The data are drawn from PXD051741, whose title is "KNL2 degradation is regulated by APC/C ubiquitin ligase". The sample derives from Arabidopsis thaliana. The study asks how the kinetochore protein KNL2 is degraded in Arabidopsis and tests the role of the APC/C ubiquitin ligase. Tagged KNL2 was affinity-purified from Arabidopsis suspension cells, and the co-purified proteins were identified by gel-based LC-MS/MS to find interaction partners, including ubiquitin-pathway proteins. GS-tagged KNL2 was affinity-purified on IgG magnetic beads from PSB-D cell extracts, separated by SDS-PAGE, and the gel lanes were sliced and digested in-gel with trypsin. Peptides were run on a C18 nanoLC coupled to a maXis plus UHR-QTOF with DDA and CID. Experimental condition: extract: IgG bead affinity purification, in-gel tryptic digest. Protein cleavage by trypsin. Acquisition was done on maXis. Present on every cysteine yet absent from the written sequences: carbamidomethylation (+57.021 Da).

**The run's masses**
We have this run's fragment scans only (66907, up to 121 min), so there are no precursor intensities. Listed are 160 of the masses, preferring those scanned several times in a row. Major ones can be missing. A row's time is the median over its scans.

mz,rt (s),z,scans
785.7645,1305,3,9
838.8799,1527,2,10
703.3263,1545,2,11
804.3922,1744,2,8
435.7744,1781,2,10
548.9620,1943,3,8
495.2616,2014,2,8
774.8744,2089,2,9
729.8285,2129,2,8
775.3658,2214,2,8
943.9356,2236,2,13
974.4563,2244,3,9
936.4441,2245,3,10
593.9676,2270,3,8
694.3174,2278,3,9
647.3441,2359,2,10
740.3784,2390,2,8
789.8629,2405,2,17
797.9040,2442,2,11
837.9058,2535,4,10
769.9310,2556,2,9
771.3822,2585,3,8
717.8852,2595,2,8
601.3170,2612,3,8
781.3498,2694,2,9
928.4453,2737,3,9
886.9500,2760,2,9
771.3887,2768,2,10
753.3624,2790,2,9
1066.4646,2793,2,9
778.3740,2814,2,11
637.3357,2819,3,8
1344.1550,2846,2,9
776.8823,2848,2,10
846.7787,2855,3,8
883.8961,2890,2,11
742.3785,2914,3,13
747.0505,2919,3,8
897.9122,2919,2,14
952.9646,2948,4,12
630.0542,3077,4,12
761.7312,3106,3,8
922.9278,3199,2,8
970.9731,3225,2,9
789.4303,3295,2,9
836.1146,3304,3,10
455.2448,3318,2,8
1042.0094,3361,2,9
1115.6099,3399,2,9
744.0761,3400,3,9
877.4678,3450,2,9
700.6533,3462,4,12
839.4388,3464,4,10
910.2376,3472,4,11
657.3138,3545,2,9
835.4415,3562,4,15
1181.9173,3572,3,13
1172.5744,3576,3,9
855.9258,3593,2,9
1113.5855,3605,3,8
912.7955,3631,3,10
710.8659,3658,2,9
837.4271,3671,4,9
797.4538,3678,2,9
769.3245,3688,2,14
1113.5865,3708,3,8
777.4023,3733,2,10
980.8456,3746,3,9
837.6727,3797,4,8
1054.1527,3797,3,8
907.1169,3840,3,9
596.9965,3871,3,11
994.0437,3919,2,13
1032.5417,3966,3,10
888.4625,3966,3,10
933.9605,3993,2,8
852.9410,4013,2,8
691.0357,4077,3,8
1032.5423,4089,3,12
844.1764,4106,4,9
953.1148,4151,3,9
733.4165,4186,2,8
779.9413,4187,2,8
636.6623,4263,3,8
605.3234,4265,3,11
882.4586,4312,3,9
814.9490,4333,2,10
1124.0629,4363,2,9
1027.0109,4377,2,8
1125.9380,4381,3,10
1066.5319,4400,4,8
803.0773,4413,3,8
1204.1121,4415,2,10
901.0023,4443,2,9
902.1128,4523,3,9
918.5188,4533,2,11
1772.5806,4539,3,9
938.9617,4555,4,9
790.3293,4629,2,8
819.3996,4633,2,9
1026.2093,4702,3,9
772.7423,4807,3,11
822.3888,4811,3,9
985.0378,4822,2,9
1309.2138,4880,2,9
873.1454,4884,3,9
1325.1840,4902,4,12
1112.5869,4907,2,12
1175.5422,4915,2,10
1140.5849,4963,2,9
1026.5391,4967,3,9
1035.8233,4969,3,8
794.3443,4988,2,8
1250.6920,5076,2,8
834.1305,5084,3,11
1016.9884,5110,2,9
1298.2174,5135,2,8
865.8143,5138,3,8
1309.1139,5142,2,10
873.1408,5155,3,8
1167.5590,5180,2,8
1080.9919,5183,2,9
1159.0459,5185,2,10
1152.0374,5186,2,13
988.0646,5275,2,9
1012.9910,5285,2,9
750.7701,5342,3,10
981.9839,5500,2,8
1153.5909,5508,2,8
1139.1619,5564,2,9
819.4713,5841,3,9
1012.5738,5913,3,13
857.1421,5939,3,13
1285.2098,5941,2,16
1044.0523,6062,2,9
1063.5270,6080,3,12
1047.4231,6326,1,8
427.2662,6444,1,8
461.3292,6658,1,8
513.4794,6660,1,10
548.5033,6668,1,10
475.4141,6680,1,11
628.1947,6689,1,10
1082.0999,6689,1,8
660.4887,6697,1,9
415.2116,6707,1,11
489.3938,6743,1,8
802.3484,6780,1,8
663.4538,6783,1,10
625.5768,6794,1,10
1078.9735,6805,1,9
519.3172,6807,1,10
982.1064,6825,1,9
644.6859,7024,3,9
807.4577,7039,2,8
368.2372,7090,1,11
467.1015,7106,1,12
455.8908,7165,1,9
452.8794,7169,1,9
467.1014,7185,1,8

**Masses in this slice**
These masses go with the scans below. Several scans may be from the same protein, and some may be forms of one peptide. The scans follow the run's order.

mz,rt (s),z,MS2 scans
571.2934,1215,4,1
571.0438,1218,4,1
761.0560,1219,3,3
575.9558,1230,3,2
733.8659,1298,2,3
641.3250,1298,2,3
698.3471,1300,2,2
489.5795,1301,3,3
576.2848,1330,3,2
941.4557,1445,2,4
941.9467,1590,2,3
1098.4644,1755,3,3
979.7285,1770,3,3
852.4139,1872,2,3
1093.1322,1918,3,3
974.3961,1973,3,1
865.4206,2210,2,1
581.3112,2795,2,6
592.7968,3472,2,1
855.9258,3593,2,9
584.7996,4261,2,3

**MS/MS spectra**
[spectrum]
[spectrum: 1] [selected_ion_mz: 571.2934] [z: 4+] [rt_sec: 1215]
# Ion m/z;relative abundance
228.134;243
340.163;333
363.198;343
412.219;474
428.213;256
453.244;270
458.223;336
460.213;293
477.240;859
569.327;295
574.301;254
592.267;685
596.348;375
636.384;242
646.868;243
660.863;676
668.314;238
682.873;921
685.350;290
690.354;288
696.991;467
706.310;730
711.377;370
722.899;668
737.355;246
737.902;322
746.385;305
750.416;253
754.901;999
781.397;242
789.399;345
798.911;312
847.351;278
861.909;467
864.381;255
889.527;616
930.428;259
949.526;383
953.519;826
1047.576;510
Top hit: VQAEKEPIRPTAPGTNDNTSR selected as M+1
How sure: 99%
Next best: n/a
Source protein: Plant UBX domain-containing protein 11 (PUX11, Q9ZW74)
Fragment matches: y4 (477.24); y6 (706.31); y5 (592.27); b12++ (660.86); y3 (363.20); internal AEKE (458.22); b14++ (737.90); y15++ (798.91); y4-NH3 (460.21); b6 (685.35); y8-NH3 (847.35); b4 (428.21); y8 (864.38); b2 (228.13); internal PIRPTA (636.38)

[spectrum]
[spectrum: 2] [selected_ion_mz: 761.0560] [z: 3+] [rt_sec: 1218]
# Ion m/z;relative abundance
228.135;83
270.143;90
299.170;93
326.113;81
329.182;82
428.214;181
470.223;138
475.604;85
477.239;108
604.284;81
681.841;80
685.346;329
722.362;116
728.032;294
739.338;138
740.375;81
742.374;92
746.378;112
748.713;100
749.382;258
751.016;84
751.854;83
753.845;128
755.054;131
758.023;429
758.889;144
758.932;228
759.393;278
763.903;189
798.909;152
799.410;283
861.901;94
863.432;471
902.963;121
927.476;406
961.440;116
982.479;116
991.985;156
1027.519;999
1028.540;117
Top hit: VQAEKEPIRPTAPGTNDNTSR
How sure: 90%
Next best: n/a
Source protein: Plant UBX domain-containing protein 11 (PUX11, Q9ZW74)
Fragment matches: y19++ (1027.52); y16++ (863.43); y17++ (927.48); b6 (685.35); y20+++ (728.03); y15++ M+1 (799.41); b4 (428.21); y18++ (991.99); y15++ (798.91); precursor-H2O+++ (755.05); b17++ (902.96); y9 (961.44); y4 (477.24); b3 (299.17); b5-NH3++ (270.14); b2 (228.14); internal AEK (329.18)

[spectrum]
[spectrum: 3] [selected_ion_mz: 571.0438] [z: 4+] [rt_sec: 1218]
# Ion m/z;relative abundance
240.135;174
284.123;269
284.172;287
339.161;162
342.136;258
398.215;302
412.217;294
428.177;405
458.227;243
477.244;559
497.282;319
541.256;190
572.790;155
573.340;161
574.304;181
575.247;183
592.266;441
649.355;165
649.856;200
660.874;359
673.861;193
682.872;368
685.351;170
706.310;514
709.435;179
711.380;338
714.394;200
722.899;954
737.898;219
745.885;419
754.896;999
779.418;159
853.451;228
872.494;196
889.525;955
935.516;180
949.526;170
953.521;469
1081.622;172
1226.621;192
Top hit: VQAEKEPIRPTAPGTNDNTSR
How sure: 90%
Next best: n/a
Source protein: Plant UBX domain-containing protein 11 (PUX11, Q9ZW74)
Fragment matches: y4 (477.24); y6 (706.31); y5 (592.27); b12++ (660.87); internal AEKE (458.23); b14++ (737.90); y5-NH3 (575.25); b6 (685.35); b15-H2O++ (779.42)
Apparently also in the isolation window: VVSGPGEKPM[+15.9949]IVVNHK [z=3] - y2 (284.17); y3 (398.22); y4 (497.28); y6 (709.44); y8 (953.52); y9 (1081.62)

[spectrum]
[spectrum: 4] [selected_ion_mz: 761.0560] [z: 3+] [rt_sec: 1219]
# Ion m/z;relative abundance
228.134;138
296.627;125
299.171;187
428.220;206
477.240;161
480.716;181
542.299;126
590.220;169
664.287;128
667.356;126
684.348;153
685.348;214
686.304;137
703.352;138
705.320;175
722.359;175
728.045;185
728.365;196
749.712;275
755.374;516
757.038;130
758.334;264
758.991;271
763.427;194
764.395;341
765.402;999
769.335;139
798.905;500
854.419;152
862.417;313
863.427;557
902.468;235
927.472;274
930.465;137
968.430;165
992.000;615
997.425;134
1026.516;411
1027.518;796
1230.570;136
Same precursor as scan 2 and at about the same time. The peaks in common include scan 2's b4, b6, y4, y15++, y16++, y17++, y18++ and y19++.
Top hit: VQAEKEPIRPTAPGTNDNTSR
How sure: 90%
Next best: n/a
Source protein: Plant UBX domain-containing protein 11 (PUX11, Q9ZW74)
Fragment matches: y19++ (1027.52); y18++ (992.00); y16++ (863.43); precursor-NH3+++ (755.37); y15++ (798.91); b7-H2O (764.40); y17++ (927.47); b6 (685.35); b4 (428.22); b3 (299.17); y4 (477.24); y16-H2O++ (854.42); b2 (228.13); y12 (1230.57)

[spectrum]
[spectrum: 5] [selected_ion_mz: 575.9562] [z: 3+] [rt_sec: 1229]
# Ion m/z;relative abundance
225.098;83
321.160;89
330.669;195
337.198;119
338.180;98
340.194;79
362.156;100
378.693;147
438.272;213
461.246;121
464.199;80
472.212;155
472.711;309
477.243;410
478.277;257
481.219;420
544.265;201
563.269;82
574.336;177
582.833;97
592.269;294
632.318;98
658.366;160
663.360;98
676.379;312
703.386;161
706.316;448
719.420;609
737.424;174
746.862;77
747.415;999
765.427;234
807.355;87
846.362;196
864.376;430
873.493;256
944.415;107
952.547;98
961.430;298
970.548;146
Against scan 3, this peptide measures about 555.30 Da lighter. The peaks in common include scan 3's y4, y5 and y6.
Top hit: EPIRPTAPGTNDNTSR
How sure: 90%
Next best: n/a
Source protein: Plant UBX domain-containing protein 11 (PUX11, Q9ZW74)
Fragment matches: b7-H2O (747.42); y6 (706.32); y8 (864.38); y9++ (481.22); y4 (477.24); b6-H2O (676.38); y9-NH3++ (472.71); y9 (961.43); y5 (592.27); b4-H2O (478.28); b7 (765.43); y8-H2O (846.36); y9-H2O++ (472.21); y9-NH3 (944.42); y7 (807.36)

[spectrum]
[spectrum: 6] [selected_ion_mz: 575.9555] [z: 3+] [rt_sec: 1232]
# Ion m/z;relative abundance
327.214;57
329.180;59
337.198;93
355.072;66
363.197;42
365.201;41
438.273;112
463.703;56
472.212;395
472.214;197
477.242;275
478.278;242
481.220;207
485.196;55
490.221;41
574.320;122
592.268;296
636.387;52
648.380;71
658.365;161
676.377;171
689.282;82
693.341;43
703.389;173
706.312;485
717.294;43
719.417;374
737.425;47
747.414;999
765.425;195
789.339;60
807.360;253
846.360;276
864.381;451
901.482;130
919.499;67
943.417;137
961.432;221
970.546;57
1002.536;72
Same precursor as scan 5 and at about the same time. Recurring here: that scan's b7, y4, y5, y6, y7, y8, y9 and y9++.
Top hit: EPIRPTAPGTNDNTSR
How sure: 90%
Next best: n/a
Source protein: Plant UBX domain-containing protein 11 (PUX11, Q9ZW74)
Fragment matches: b7-H2O (747.41); y6 (706.31); y8 (864.38); y5 (592.27); y4 (477.24); y7 (807.36); b4-H2O (478.28); y9 (961.43); y9++ (481.22); y9-H2O++ (472.21); b7 (765.43); b6-H2O (676.38); y9-H2O (943.42); b9-H2O (901.48); y6-NH3 (689.28); b10-H2O (1002.54); b9 (919.50); internal PGTND (485.20); internal PIRPTA (636.39); a7 (737.43); y3 (363.20)

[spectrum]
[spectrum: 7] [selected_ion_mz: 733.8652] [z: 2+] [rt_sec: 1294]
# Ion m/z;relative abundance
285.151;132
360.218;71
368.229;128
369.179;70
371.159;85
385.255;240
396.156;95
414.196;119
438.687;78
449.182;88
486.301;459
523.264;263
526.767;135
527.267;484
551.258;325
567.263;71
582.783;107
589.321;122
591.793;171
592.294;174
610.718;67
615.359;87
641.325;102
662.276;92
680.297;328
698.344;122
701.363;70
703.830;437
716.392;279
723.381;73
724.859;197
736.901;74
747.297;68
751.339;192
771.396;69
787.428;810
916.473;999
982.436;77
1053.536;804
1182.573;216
Top hit: ANVEHEATETPLR
How sure: 99%
Next best: n/a
Source protein: Plant UBX domain-containing protein 11 (PUX11, Q9ZW74)
Fragment matches: y8 (916.47); y7 (787.43); y9 (1053.54); y9++ (527.27); y4 (486.30); b6 (680.30); b5 (551.26); y6 (716.39); a5 (523.26); y3 (385.26); y10 (1182.57); precursor-H2O++ (724.86); b7 (751.34); y10++ M+1 (592.29); y10++ (591.79); b3 (285.15); y3-NH3 (368.23); y12++ (698.34); b4 (414.20); y10-H2O++ (582.78); y11++ (641.33)

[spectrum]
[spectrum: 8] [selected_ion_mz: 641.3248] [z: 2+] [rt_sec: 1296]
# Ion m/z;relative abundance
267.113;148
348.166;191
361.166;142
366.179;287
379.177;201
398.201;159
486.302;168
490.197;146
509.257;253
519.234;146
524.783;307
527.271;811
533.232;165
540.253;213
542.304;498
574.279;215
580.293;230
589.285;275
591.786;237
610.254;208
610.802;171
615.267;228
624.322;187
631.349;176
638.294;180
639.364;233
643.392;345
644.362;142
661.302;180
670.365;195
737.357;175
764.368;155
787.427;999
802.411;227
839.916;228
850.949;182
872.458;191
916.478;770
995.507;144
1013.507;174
Compared with scan 7, the neutral mass is about 185.08 Da lighter. Recurring here: scan 7's y4, y7, y8, y9++ and y10++. Moved by the same mass: scan 7's b5 to 366.18 (b3 here).
Top hit: VEHEATETPLR
How sure: 99%
Next best: n/a
Source protein: Plant UBX domain-containing protein 11 (PUX11, Q9ZW74)
Fragment matches: y7 (787.43); y9++ (527.27); y8 (916.48); b3 (366.18); y10++ (591.79); b3-H2O (348.17); y4 (486.30)

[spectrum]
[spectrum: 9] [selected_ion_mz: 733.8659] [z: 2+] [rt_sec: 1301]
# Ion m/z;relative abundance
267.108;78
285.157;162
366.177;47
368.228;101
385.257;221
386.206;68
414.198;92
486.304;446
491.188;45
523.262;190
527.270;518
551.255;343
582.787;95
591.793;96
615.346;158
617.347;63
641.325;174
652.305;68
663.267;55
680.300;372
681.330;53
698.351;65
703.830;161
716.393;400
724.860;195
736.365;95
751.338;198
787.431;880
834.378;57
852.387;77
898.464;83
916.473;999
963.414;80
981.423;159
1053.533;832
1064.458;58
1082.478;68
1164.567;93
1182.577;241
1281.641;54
The same precursor as scan 7 and at about the same time. Shared peaks include that scan's y7, y8, y9, y9++, y10, y10++, y11++ and y12++.
Top hit: ANVEHEATETPLR
How sure: 99%
Next best: n/a
Source protein: Plant UBX domain-containing protein 11 (PUX11, Q9ZW74)
Fragment matches: y8 (916.47); y7 (787.43); y9 (1053.53); y9++ (527.27); y4 (486.30); y6 (716.39); b6 (680.30); b5 (551.26); y10 (1182.58); y3 (385.26); b7 (751.34); precursor-H2O++ (724.86); a5 (523.26); y11++ (641.33); b3 (285.16); b9 (981.42); y5 (615.35); y3-NH3 (368.23); y10++ (591.79); y10-H2O++ (582.79); y10-H2O (1164.57); b4 (414.20); y8-H2O (898.46); b9-H2O (963.41); internal EH (267.11); b8 (852.39); a4 (386.21); b10 (1082.48); a6 (652.31); y12++ (698.35); b10-H2O (1064.46); b8-H2O (834.38); b6-NH3 (663.27); y11 (1281.64); internal VEH (366.18)

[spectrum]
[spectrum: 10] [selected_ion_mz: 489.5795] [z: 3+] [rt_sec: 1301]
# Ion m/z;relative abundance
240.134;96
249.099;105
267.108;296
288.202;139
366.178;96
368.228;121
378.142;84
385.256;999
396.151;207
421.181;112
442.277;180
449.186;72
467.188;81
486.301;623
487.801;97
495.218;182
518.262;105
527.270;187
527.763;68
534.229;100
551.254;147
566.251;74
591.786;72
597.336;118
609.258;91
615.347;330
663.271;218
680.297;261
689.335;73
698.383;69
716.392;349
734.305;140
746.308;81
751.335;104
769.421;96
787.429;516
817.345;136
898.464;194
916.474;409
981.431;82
Same neutral mass as scan 9, in a different charge state and at about the same time. Recurring here: that scan's y3, y4, y5, y6, y7, y8, y9++ and y10++.
Top hit: ANVEHEATETPLR
How sure: 99%
Next best: n/a
Source protein: Plant UBX domain-containing protein 11 (PUX11, Q9ZW74)
Fragment matches: y3 (385.26); y4 (486.30); y7 (787.43); y8 (916.47); y6 (716.39); y5 (615.35); internal EH (267.11); b6 (680.30); b6-NH3 (663.27); internal EHE (396.15); y8-H2O (898.46); y9++ (527.27); internal VEHE (495.22); b5 (551.25); b7-NH3 (734.31); y2 (288.20); y3-NH3 (368.23); y5-H2O (597.34); y9-H2O++ (518.26); internal EH-H2O (249.10); b7 (751.34); b5-NH3 (534.23); y7-H2O (769.42); internal VEH (366.18); internal EHE-H2O (378.14); b9 (981.43); internal EHEA (467.19); y12-H2O++ (689.34); y10++ (591.79); y6-H2O (698.38)

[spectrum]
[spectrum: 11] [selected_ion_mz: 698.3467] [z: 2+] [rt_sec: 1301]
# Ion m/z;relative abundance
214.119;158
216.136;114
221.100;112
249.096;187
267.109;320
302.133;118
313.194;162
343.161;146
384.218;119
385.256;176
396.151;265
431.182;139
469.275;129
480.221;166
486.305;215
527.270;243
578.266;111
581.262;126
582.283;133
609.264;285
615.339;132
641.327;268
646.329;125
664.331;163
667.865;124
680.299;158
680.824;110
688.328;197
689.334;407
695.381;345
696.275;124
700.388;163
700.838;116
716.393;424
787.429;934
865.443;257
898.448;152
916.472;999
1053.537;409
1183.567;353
Relative to scan 7, the neutral mass is about 71.04 Da lighter. Shared peaks include that scan's y3, y4, y6, y7, y8, y9, y9++ and y11++. Shifted by that mass: that scan's b3 to 214.12 (b2 here), b4 to 343.16 (b3 here), b5 to 480.22 (b4 here), b6 to 609.26 (b5 here), b7 to 680.30 (b6 here).
Top hit: NVEHEATETPLR
How sure: 99%
Next best: n/a
Source protein: Plant UBX domain-containing protein 11 (PUX11, Q9ZW74)
Fragment matches: y8 (916.47); y7 (787.43); y6 (716.39); y9 (1053.54); precursor-H2O++ (689.33); internal EH (267.11); b5 (609.26); y11++ (641.33); internal EHE (396.15); y9++ (527.27); y4 (486.31); internal EH-H2O (249.10); y3 (385.26); b4 (480.22); b2 (214.12); b6 (680.30); b3 (343.16); y4-NH3 (469.28); internal EAT (302.13)

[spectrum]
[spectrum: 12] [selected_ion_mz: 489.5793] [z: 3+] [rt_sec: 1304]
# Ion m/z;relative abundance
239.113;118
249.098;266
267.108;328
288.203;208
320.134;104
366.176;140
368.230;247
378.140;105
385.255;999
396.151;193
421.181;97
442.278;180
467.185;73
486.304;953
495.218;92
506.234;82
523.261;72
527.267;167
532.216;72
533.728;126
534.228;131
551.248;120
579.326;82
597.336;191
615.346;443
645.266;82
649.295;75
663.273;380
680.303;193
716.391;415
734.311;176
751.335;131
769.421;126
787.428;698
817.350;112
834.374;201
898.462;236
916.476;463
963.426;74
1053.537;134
Same neutral mass as scan 7, in a different charge state and at about the same time. The peaks in common include scan 7's b7, y3, y4, y6, y7, y8, y9 and y9++.
Top hit: ANVEHEATETPLR
How sure: 99%
Next best: n/a
Source protein: Plant UBX domain-containing protein 11 (PUX11, Q9ZW74)
Fragment matches: y3 (385.26); y4 (486.30); y7 (787.43); y8 (916.48); y5 (615.35); y6 (716.39); b6-NH3 (663.27); internal EH (267.11); internal EH-H2O (249.10); y3-NH3 (368.23); y8-H2O (898.46); y2 (288.20); b8-H2O (834.37); b6 (680.30); internal EHE (396.15); y5-H2O (597.34); b7-NH3 (734.31); y9++ (527.27); internal VEH (366.18); y9 (1053.54); b5-NH3 (534.23); b7 (751.34); y7-H2O (769.42); b5 (551.25); internal EH-CO (239.11); internal EHE-H2O (378.14); internal VEHE (495.22); b9-H2O (963.43); internal EHEA (467.19); a5 (523.26)

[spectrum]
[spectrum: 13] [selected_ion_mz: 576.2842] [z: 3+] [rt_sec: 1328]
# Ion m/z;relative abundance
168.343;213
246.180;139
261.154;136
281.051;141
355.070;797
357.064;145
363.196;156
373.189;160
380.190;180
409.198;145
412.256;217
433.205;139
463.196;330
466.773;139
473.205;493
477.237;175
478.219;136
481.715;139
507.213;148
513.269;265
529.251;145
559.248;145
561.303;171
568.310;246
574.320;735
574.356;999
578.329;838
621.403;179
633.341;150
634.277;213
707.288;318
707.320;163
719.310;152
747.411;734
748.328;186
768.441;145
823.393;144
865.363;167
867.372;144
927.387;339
Compared with scan 5, the neutral mass is about 0.98 Da heavier. Shifted by that mass, divided by the ion's charge: scan 5's y4 to 478.22, y6 to 707.29, y8 to 865.36, y9++ to 481.72.
Top hit: EPIRPTAPGTNDN[+0.9840]TSR
How sure: 50%
Next best: EPIRPTAPGTN[+0.9840]DNTSR [20%]; another sequence or form [30%]
The peaks do not settle the modification site.
Source protein: Plant UBX domain-containing protein 11 (PUX11, Q9ZW74), if the peptide is right
Fragment matches (top candidate): b7-H2O (747.41); y9-NH3++ (473.21); y6 (707.29); y8 (865.36); y3 (363.20); y11-NH3++ (559.25); y9++ (481.72); y4 (478.22)

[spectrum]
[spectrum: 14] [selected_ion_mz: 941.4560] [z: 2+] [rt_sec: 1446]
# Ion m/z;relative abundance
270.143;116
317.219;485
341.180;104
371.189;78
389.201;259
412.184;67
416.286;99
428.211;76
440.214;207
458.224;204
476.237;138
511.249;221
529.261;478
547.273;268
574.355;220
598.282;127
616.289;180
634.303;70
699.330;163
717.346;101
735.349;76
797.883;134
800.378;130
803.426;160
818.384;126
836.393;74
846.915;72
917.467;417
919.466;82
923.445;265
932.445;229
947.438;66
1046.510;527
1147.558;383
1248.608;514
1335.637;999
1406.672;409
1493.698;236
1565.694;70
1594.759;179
Top hit: STVTSASTTENNDGTVAVK
How sure: 99%
Next best: n/a
Source protein: Plant UBX domain-containing protein 11 (PUX11, Q9ZW74)
Fragment matches: y13 (1335.64); y10 (1046.51); y12 (1248.61); y3 (317.22); b6-H2O (529.26); y9 (917.47); y14 (1406.67); y11 (1147.56); b6 (547.27); b4 (389.20); y15 (1493.70); precursor-H2O++ (932.45); y6 (574.36); b5-H2O (458.22); b7-H2O (616.29); y16 (1594.76); y8 (803.43); b5 (476.24); y16++ (797.88); b9-H2O (818.38); b3-H2O (270.14); b8-H2O (717.35); y4 (416.29); b4-H2O (371.19); b8 (735.35); b9 (836.39); b7 (634.30); b16 (1565.69); b10-H2O (947.44)

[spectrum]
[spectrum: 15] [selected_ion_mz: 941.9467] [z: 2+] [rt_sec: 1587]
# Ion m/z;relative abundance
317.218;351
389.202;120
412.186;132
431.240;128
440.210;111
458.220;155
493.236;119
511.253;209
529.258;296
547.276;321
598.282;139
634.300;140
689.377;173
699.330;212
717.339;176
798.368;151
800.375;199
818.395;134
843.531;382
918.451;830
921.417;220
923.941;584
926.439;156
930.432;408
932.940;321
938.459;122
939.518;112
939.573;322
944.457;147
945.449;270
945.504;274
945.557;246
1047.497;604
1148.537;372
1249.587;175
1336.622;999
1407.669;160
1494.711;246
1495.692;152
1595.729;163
Relative to scan 14, this peptide measures about 0.98 Da heavier. Recurring here: scan 14's b4, b6, b7 and y3. Moved by the same mass: that scan's y9 to 918.45, y10 to 1047.50, y11 to 1148.54, y12 to 1249.59, y13 to 1336.62.
Top hit: STVTSASTTENN[+0.9840]DGTVAVK
How sure: 70%
Next best: STVTSASTTEN[+0.9840]NDGTVAVK [25%]
The peaks do not settle the modification site.
Source protein: Plant UBX domain-containing protein 11 (PUX11, Q9ZW74)
Fragment matches (top candidate): y13 (1336.62); y9 (918.45); y10 (1047.50); y11 (1148.54); y3 (317.22); precursor-H2O++ (932.94); b6 (547.28); b6-H2O (529.26); y15 (1494.71); b8-H2O (717.34); y12 (1249.59); y7 (689.38); y16 (1595.73); y14 (1407.67); b5-H2O (458.22); y16++ (798.37); b7 (634.30); b9-H2O (818.40); b4 (389.20)

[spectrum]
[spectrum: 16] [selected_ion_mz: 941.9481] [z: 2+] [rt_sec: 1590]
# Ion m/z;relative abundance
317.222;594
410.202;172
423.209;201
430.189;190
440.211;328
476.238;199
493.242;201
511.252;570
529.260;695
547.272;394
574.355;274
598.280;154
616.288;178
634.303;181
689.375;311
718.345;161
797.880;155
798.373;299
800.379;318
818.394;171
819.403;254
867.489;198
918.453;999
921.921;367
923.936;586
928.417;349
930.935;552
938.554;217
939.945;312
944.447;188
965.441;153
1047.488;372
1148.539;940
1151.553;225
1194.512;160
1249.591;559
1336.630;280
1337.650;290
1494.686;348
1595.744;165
Against scan 14, the neutral mass is about 0.98 Da heavier. Shared peaks include scan 14's b5, b6, b7, y3 and y6. Moved by the same mass: that scan's y9 to 918.45, y10 to 1047.49, y11 to 1148.54, y12 to 1249.59, y13 to 1336.63.
Top hit: STVTSASTTENN[+0.9840]DGTVAVK
How sure: 85%
Next best: STVTSASTTEN[+0.9840]NDGTVAVK [15%]
The peaks do not settle the modification site.
Source protein: Plant UBX domain-containing protein 11 (PUX11, Q9ZW74)
Fragment matches (top candidate): y9 (918.45); y11 (1148.54); b6-H2O (529.26); y3 (317.22); y12 (1249.59); b6 (547.27); y10 (1047.49); y15 (1494.69); y7 (689.38); y16++ (798.37); y13 (1336.63); y6 (574.36); b5 (476.24); b7 (634.30); b7-H2O (616.29); b9-H2O (818.39); y16 (1595.74); b12 (1194.51); b10 (965.44)

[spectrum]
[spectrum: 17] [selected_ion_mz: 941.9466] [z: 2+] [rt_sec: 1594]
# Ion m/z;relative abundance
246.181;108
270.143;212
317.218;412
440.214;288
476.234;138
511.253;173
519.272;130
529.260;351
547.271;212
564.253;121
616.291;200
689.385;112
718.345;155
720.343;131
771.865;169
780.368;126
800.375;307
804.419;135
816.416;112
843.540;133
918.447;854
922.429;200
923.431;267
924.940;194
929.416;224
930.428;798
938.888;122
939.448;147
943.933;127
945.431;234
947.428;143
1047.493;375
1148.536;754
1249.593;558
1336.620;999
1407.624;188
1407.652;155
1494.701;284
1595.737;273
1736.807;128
The same precursor as scan 16 and at about the same time. Shared peaks include scan 16's y7, y9, y10, y11, y12, y13, y15 and y16.
Top hit: STVTSASTTENN[+0.9840]DGTVAVK
How sure: 90%
Next best: STVTSASTTEN[+0.9840]NDGTVAVK [10%]
The peaks do not settle the modification site.
Source protein: Plant UBX domain-containing protein 11 (PUX11, Q9ZW74)
Fragment matches (top candidate): y13 (1336.62); y9 (918.45); y11 (1148.54); y12 (1249.59); y3 (317.22); y10 (1047.49); b6-H2O (529.26); y15 (1494.70); y16 (1595.74); b3-H2O (270.14); b6 (547.27); b7-H2O (616.29); y14 (1407.65); b10-H2O (947.43); b5 (476.23); y8 (804.42); b18 (1736.81); y7 (689.39); y2 (246.18)

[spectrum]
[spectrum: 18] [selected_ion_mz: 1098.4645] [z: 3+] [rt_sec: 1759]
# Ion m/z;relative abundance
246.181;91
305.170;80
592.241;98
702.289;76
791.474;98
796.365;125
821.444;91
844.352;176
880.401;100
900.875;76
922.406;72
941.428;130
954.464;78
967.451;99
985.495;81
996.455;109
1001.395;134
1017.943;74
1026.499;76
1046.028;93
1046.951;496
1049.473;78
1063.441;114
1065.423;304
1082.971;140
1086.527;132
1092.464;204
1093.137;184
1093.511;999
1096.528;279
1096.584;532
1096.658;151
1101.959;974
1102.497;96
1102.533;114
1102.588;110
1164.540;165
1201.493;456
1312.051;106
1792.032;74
Top hit: IGEHM[+15.9949]SGGSGGGSAPGGGSEGGSDQAPEAEYEEVK
How sure: 60%
Next best: another sequence or form [40%]
Source protein: Heat shock 70 kDa protein 10, mitochondrial (HSP70-10, Q9LDZ0), if the peptide is right
Fragment matches: y9 (1093.51); y21++ (1046.95); b14 (1201.49); b25++ (1065.42); precursor-H2O+++ (1092.46); y10 (1164.54); b24++ (1001.40); y6 (796.37); y8 (996.46); y29++ (1312.05); b14-H2O++ (592.24); y2 (246.18); b11-CH4SO (922.41)

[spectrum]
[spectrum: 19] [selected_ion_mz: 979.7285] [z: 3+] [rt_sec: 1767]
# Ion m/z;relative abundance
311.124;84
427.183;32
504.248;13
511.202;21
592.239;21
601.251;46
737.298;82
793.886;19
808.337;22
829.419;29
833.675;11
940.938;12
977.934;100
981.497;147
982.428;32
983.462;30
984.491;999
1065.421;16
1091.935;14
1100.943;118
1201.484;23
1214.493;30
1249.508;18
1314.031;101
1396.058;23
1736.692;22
Top hit: IGEHM[+15.9949]SGGSGGGSAPGGGSEGGSDQAPEAEYE
How sure: 60%
Next best: another sequence or form [40%]
Source protein: Heat shock 70 kDa protein 10, mitochondrial (HSP70-10, Q9LDZ0), if the peptide is right
Fragment matches: b26++ (1100.94); b30++ (1314.03); y2 (311.12); y6 (737.30); b14++ (601.25); internal PEAE (427.18); b14 (1201.48); y18 (1736.69); y7 (808.34); y4 (511.20); b14-H2O++ (592.24); b29++ (1249.51); b25++ (1065.42); b26-H2O++ (1091.94)

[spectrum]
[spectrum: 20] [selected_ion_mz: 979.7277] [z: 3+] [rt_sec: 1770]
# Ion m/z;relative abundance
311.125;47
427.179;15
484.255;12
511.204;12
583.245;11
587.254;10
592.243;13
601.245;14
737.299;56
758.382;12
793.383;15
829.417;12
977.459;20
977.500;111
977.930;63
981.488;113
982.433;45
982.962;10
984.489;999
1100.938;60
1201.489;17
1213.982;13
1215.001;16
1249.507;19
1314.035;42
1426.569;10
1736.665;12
Top hit: IGEHM[+15.9949]SGGSGGGSAPGGGSEGGSDQAPEAEYE
How sure: 60%
Next best: another sequence or form [40%]
Source protein: Heat shock 70 kDa protein 10, mitochondrial (HSP70-10, Q9LDZ0), if the peptide is right
Fragment matches: b26++ (1100.94); y6 (737.30); y2 (311.13); b30++ (1314.04); b29++ (1249.51); b14 (1201.49); b14++ (601.25); b14-H2O++ (592.24); b28++ (1213.98); y18 (1736.67); y4 (511.20)

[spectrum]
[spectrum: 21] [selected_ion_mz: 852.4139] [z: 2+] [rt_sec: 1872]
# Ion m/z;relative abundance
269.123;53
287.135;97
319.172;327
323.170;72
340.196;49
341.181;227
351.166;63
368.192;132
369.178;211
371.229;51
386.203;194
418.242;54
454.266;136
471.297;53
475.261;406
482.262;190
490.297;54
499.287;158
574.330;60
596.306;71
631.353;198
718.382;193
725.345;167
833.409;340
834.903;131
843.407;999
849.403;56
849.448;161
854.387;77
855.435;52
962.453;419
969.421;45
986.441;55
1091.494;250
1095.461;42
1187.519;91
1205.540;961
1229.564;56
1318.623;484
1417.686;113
Top hit: QGTVINEEDSGVGVSGR
How sure: 99%
Next best: n/a
Source protein: Plant UBX domain-containing protein 11 (PUX11, Q9ZW74)
Fragment matches: precursor-H2O++ (843.41); y12 (1205.54); y13 (1318.62); y10 (962.45); y5 (475.26); y9 (833.41); y3 (319.17); y11 (1091.49); b4-NH3 (369.18); y7 (631.35); b4 (386.20); y8 (718.38); b5-NH3 (482.26); b7-NH3 (725.35); b5 (499.29); b4-H2O (368.19); y14 (1417.69); b3 (287.14); y12-H2O (1187.52); b8-NH3 (854.39); b6-NH3 (596.31); y6 (574.33); b12 (1229.56); b9 (986.44); y4 (418.24); b3-H2O (269.12); internal GTVI (371.23); b9-NH3 (969.42)

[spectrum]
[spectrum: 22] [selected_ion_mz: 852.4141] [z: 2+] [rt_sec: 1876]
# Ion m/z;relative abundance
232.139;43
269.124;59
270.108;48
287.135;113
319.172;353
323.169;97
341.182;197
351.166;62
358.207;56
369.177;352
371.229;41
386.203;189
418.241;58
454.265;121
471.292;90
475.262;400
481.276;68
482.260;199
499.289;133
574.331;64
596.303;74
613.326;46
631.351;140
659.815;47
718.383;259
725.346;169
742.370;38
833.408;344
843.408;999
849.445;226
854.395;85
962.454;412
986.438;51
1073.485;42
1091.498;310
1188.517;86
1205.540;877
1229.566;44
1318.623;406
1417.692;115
Same precursor as scan 21 and at about the same time. Recurring here: scan 21's y7, y8, y9, y10, y11, y12, y13 and y14.
Top hit: QGTVINEEDSGVGVSGR
How sure: 99%
Next best: n/a
Source protein: Plant UBX domain-containing protein 11 (PUX11, Q9ZW74)
Fragment matches: precursor-H2O++ (843.41); y12 (1205.54); y10 (962.45); y13 (1318.62); y5 (475.26); y3 (319.17); b4-NH3 (369.18); y9 (833.41); y11 (1091.50); y8 (718.38); b5-NH3 (482.26); b4 (386.20); b7-NH3 (725.35); y7 (631.35); b5 (499.29); y14 (1417.69); b3 (287.14); a5 (471.29); y12-NH3 (1188.52); b8-NH3 (854.40); b6-NH3 (596.30); b5-H2O (481.28); y6 (574.33); b3-H2O (269.12); y4 (418.24); a4 (358.21); b9 (986.44); b3-NH3 (270.11); y13++ (659.82); b6 (613.33); b12 (1229.57); y2 (232.14); b10 (1073.49); internal GTVI (371.23); b7 (742.37)

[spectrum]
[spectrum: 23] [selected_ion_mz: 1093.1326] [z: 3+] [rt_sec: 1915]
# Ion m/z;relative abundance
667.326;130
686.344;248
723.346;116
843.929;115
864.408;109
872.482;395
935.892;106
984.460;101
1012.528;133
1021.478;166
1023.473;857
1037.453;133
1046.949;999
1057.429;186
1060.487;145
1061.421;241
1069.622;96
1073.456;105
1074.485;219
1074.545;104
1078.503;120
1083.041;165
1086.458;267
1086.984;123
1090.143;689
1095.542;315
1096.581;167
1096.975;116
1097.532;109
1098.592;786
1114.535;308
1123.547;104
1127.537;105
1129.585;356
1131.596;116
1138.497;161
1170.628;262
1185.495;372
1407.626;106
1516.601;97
Top hit: IGEHMSGGSGGGSAPGGGSEGGSDQAPEAEYEEVK
How sure: 60%
Next best: another sequence or form [40%]
Source protein: Heat shock 70 kDa protein 10, mitochondrial (HSP70-10, Q9LDZ0), if the peptide is right
Fragment matches: y21++ (1046.95); b14 (1185.50); b25++ (1057.43); y5 (667.33); b23++ (935.89); y12 (1407.63); y22-H2O++ (1073.46); b33++ (1516.60)

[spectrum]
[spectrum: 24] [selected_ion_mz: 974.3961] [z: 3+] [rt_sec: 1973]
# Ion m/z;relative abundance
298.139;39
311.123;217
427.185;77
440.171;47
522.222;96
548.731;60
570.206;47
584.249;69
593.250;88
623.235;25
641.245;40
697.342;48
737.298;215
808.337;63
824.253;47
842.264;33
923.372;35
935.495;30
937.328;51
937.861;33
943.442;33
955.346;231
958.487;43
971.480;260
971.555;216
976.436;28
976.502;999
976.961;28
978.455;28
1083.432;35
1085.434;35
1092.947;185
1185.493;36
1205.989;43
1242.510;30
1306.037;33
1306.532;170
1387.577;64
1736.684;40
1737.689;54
Top hit: IGEHMSGGSGGGSAPGGGSEGGSDQAPEAEYE
How sure: 60%
Next best: another sequence or form [40%]
Source protein: Heat shock 70 kDa protein 10, mitochondrial (HSP70-10, Q9LDZ0), if the peptide is right
Fragment matches: y2 (311.12); y6 (737.30); b26++ (1092.95); b14++ (593.25); internal PEAE (427.19); b14-H2O++ (584.25); b31++ (1387.58); y7 (808.34); b13-H2O++ (548.73); y18 M+1 (1737.69); y3 (440.17); b28++ (1205.99); y18 (1736.68); internal APE (298.14); b14 (1185.49); b30++ (1306.04)

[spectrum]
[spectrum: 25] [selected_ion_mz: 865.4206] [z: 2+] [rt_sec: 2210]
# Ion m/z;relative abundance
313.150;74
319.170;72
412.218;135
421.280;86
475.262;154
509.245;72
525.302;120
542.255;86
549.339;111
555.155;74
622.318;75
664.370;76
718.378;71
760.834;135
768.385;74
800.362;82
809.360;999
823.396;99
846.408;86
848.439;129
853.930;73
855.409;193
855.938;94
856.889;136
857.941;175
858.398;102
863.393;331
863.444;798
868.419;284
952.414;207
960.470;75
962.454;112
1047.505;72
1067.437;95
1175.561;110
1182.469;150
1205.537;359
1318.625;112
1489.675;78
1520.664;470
Top hit: [+26.0157]-QGTVINEEDSGVGVSGR
How sure: 40%
Next best: another sequence or form [60%]
Source protein: Plant UBX domain-containing protein 11 (PUX11, Q9ZW74), if the peptide is right
Fragment matches: y12 (1205.54); y5 (475.26); b4 (412.22); b5 (525.30); y10 (962.45); y13 (1318.63); b6-NH3 (622.32); b3 (313.15); b7 (768.39); y3 (319.17); y8 (718.38)

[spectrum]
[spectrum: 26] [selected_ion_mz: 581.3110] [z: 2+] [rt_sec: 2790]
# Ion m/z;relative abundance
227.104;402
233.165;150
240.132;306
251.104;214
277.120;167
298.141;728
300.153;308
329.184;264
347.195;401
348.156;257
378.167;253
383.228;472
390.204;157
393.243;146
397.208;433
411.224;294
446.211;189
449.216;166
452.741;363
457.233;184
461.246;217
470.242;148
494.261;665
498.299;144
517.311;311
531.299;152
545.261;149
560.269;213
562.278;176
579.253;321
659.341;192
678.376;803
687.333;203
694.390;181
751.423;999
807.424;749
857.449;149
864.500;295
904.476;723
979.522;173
Top hit: GSLPEAIFEAK
How sure: 99%
Next best: n/a
Source protein: Plant UBX domain-containing protein 11 (PUX11, Q9ZW74)
Fragment matches: y6 (678.38); y7 (807.42); internal PEA (298.14); y8 (904.48); y4 (494.26); y3 (347.20); y8++ (452.74); b3-H2O (240.13); internal LPEA (411.22); y3-H2O (329.18); internal FEA (348.16); internal PEAIFE (687.33); internal IFE (390.20)

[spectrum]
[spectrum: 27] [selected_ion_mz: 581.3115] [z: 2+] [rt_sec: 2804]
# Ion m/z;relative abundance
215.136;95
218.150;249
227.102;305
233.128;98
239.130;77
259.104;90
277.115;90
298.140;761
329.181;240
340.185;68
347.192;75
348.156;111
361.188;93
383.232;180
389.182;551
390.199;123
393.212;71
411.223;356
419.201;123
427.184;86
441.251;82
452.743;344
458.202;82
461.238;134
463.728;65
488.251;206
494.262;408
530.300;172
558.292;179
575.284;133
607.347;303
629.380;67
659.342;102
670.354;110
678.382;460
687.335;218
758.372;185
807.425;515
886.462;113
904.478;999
The same precursor as scan 26 and at about the same time. Recurring here: scan 26's y3, y4, y6, y7, y8 and y8++.
Top hit: GSLPEAIFEAK
How sure: 99%
Next best: n/a
Source protein: Plant UBX domain-containing protein 11 (PUX11, Q9ZW74)
Fragment matches: y8 (904.48); internal PEA (298.14); y7 (807.43); y6 (678.38); y4 (494.26); internal LPEA (411.22); y8++ (452.74); internal PE (227.10); y5 (607.35); y2 (218.15); y3-H2O (329.18); internal PEAIFE (687.34); internal PEAIF (558.29); internal EAIF (461.24); y8-H2O (886.46); internal FEA (348.16); y3 (347.19); internal LPE (340.19)

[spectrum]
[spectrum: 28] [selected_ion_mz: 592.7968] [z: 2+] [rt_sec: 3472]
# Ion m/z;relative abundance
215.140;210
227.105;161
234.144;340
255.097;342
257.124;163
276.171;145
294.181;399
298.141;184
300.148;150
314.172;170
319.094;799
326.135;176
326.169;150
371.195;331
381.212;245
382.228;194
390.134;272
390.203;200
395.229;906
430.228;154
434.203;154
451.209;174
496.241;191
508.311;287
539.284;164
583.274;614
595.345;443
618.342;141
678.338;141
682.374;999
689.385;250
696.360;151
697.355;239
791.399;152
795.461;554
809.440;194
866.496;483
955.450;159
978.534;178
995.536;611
Top hit: [+42.0106]-M[+15.9949]EALSSLTFK
How sure: 99%
Next best: n/a
Source protein: Plant UBX domain-containing protein 11 (PUX11, Q9ZW74)
Fragment matches: y6 (682.37); y3 (395.23); b2 (319.09); y9 (995.54); y7 (795.46); y8 (866.50); y5 (595.35); y2 (294.18); b2-CH4SO (255.10); y4 (508.31); b3 (390.13); internal LT (215.14); b3-CH4SO (326.14); internal EAL (314.17); y2-H2O (276.17)

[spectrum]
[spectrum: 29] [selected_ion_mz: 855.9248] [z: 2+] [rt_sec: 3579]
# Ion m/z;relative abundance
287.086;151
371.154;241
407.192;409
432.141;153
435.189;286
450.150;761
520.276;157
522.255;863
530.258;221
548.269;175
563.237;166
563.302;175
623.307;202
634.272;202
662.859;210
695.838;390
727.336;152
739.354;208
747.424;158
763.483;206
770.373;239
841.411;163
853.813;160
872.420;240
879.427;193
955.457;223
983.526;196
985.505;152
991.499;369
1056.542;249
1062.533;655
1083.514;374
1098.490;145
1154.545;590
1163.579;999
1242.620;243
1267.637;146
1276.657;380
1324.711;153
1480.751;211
Top hit: TEGFITAEDLASSLEK
How sure: 90%
Next best: n/a
Source protein: Plant UBX domain-containing protein 11 (PUX11, Q9ZW74)
Fragment matches: y11 (1163.58); y10 (1062.53); a4 (407.19); y12 (1276.66); y9 (991.50); b4 (435.19); b5-H2O (530.26); y14 (1480.75); b5 (548.27); y5 (563.30); y7 (747.42); a5 (520.28)

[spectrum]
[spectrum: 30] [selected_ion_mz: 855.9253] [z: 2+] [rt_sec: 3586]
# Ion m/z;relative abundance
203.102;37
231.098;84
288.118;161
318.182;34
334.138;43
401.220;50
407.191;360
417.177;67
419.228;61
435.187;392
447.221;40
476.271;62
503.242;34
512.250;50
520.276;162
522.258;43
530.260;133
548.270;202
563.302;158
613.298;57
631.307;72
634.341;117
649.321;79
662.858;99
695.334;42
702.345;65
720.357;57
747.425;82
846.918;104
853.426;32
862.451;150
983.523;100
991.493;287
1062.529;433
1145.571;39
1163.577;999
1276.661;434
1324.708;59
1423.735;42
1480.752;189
Same precursor as scan 29 and at about the same time. Shared peaks include scan 29's b5, y5, y7, y9, y10, y11, y12 and y14.
Top hit: TEGFITAEDLASSLEK
How sure: 99%
Next best: n/a
Source protein: Plant UBX domain-containing protein 11 (PUX11, Q9ZW74)
Fragment matches: y11 (1163.58); y12 (1276.66); y10 (1062.53); b4 (435.19); a4 (407.19); y9 (991.49); b5 (548.27); y14 (1480.75); a5 (520.28); b3 (288.12); y5 (563.30); y8 (862.45); b5-H2O (530.26); y6 (634.34); precursor-H2O++ (846.92); b2 (231.10); y7 (747.43); b6 (649.32); b6-H2O (631.31); b4-H2O (417.18); b7-H2O (702.35); y4 (476.27); internal GFIT (419.23); b7 (720.36); internal EGF (334.14); y13 (1423.74); internal EGFI (447.22); y11-H2O (1145.57); a2 (203.10); internal GFI (318.18)

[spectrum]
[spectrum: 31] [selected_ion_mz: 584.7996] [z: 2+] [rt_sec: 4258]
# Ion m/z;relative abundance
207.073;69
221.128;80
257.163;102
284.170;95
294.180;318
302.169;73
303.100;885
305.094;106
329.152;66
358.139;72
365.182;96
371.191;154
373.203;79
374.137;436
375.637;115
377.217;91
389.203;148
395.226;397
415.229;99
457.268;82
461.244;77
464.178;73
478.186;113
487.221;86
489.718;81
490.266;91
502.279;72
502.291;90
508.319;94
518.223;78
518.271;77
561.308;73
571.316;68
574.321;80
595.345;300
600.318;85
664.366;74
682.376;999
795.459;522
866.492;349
Compared with scan 28, this peptide measures about 15.99 Da lighter. Recurring here: scan 28's y2, y3, y5, y6, y7 and y8. Moved by the same mass: scan 28's b2 to 303.10, b3 to 374.14.
Top hit: [+42.0106]-MEALSSLTFK
How sure: 99%
Next best: n/a
Source protein: Plant UBX domain-containing protein 11 (PUX11, Q9ZW74)
Fragment matches: y6 (682.38); b2 (303.10); y7 (795.46); b3 (374.14); y3 (395.23); y8 (866.49); y2 (294.18); y5 (595.35); internal SSLT (389.20); y3-H2O (377.22); b4 (487.22); y6-H2O (664.37); internal SLT (302.17)

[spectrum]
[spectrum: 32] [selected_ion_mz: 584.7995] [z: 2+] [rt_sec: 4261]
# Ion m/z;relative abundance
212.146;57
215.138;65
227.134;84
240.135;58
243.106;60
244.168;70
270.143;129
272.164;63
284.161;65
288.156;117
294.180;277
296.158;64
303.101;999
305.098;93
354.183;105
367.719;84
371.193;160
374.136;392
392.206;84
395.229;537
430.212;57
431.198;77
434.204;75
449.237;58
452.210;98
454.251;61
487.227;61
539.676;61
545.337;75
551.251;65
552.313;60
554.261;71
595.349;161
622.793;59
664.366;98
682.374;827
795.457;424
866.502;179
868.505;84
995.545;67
Same precursor as scan 31 and at about the same time. Recurring here: scan 31's b3, b4, y2, y3, y5, y6, y7 and y8.
Top hit: [+42.0106]-MEALSSLTFK
How sure: 99%
Next best: n/a
Source protein: Plant UBX domain-containing protein 11 (PUX11, Q9ZW74)
Fragment matches: b2 (303.10); y6 (682.37); y3 (395.23); y7 (795.46); b3 (374.14); y2 (294.18); y8 (866.50); y5 (595.35); internal LSS-H2O (270.14); internal LSS (288.16); y6-H2O (664.37); y9 (995.55); internal LT (215.14); b4 (487.23); internal SLTF (449.24)

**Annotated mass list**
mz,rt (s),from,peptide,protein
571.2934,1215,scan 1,VQAEKEPIRPTAPGTNDNTSR selected as M+1,PUX11
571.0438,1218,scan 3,VQAEKEPIRPTAPGTNDNTSR,PUX11
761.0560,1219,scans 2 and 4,VQAEKEPIRPTAPGTNDNTSR,PUX11
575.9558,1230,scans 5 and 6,EPIRPTAPGTNDNTSR,PUX11
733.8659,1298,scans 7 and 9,ANVEHEATETPLR,PUX11
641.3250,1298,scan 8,VEHEATETPLR,PUX11
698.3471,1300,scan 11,NVEHEATETPLR,PUX11
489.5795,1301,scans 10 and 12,ANVEHEATETPLR,PUX11
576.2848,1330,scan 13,EPIRPTAPGTNDN[+0.9840]TSR (uncertain),"PUX11, if the peptide is right"
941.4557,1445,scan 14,STVTSASTTENNDGTVAVK,PUX11
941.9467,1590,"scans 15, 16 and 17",STVTSASTTENN[+0.9840]DGTVAVK (site uncertain),PUX11
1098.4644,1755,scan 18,IGEHM[+15.9949]SGGSGGGSAPGGGSEGGSDQAPEAEYEEVK (uncertain),"HSP70-10, if the peptide is right"
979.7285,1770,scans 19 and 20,IGEHM[+15.9949]SGGSGGGSAPGGGSEGGSDQAPEAEYE (uncertain),"HSP70-10, if the peptide is right"
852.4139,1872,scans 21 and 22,QGTVINEEDSGVGVSGR,PUX11
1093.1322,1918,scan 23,IGEHMSGGSGGGSAPGGGSEGGSDQAPEAEYEEVK (uncertain),"HSP70-10, if the peptide is right"
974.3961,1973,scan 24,IGEHMSGGSGGGSAPGGGSEGGSDQAPEAEYE (uncertain),"HSP70-10, if the peptide is right"
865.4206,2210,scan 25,[+26.0157]-QGTVINEEDSGVGVSGR (only a guess),"PUX11, if the peptide is right"
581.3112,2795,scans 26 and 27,GSLPEAIFEAK,PUX11
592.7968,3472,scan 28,[+42.0106]-M[+15.9949]EALSSLTFK,PUX11
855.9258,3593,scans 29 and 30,TEGFITAEDLASSLEK,PUX11
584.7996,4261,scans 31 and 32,[+42.0106]-MEALSSLTFK,PUX11

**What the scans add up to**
- Scans 1, 2, 3, 4, 5, 6, 7, 8, 9, 10, 11, 12, 14, 15, 16, 17, 21, 22, 26, 27, 28, 29, 30, 31 and 32: 10 peptides of Plant UBX domain-containing protein 11 (PUX11, Q9ZW74). These scans cover residues 1-21, 99-114, 177-195, 222-255 and 266-282 of its 531 residues. Scans 13 and 25 may belong here too.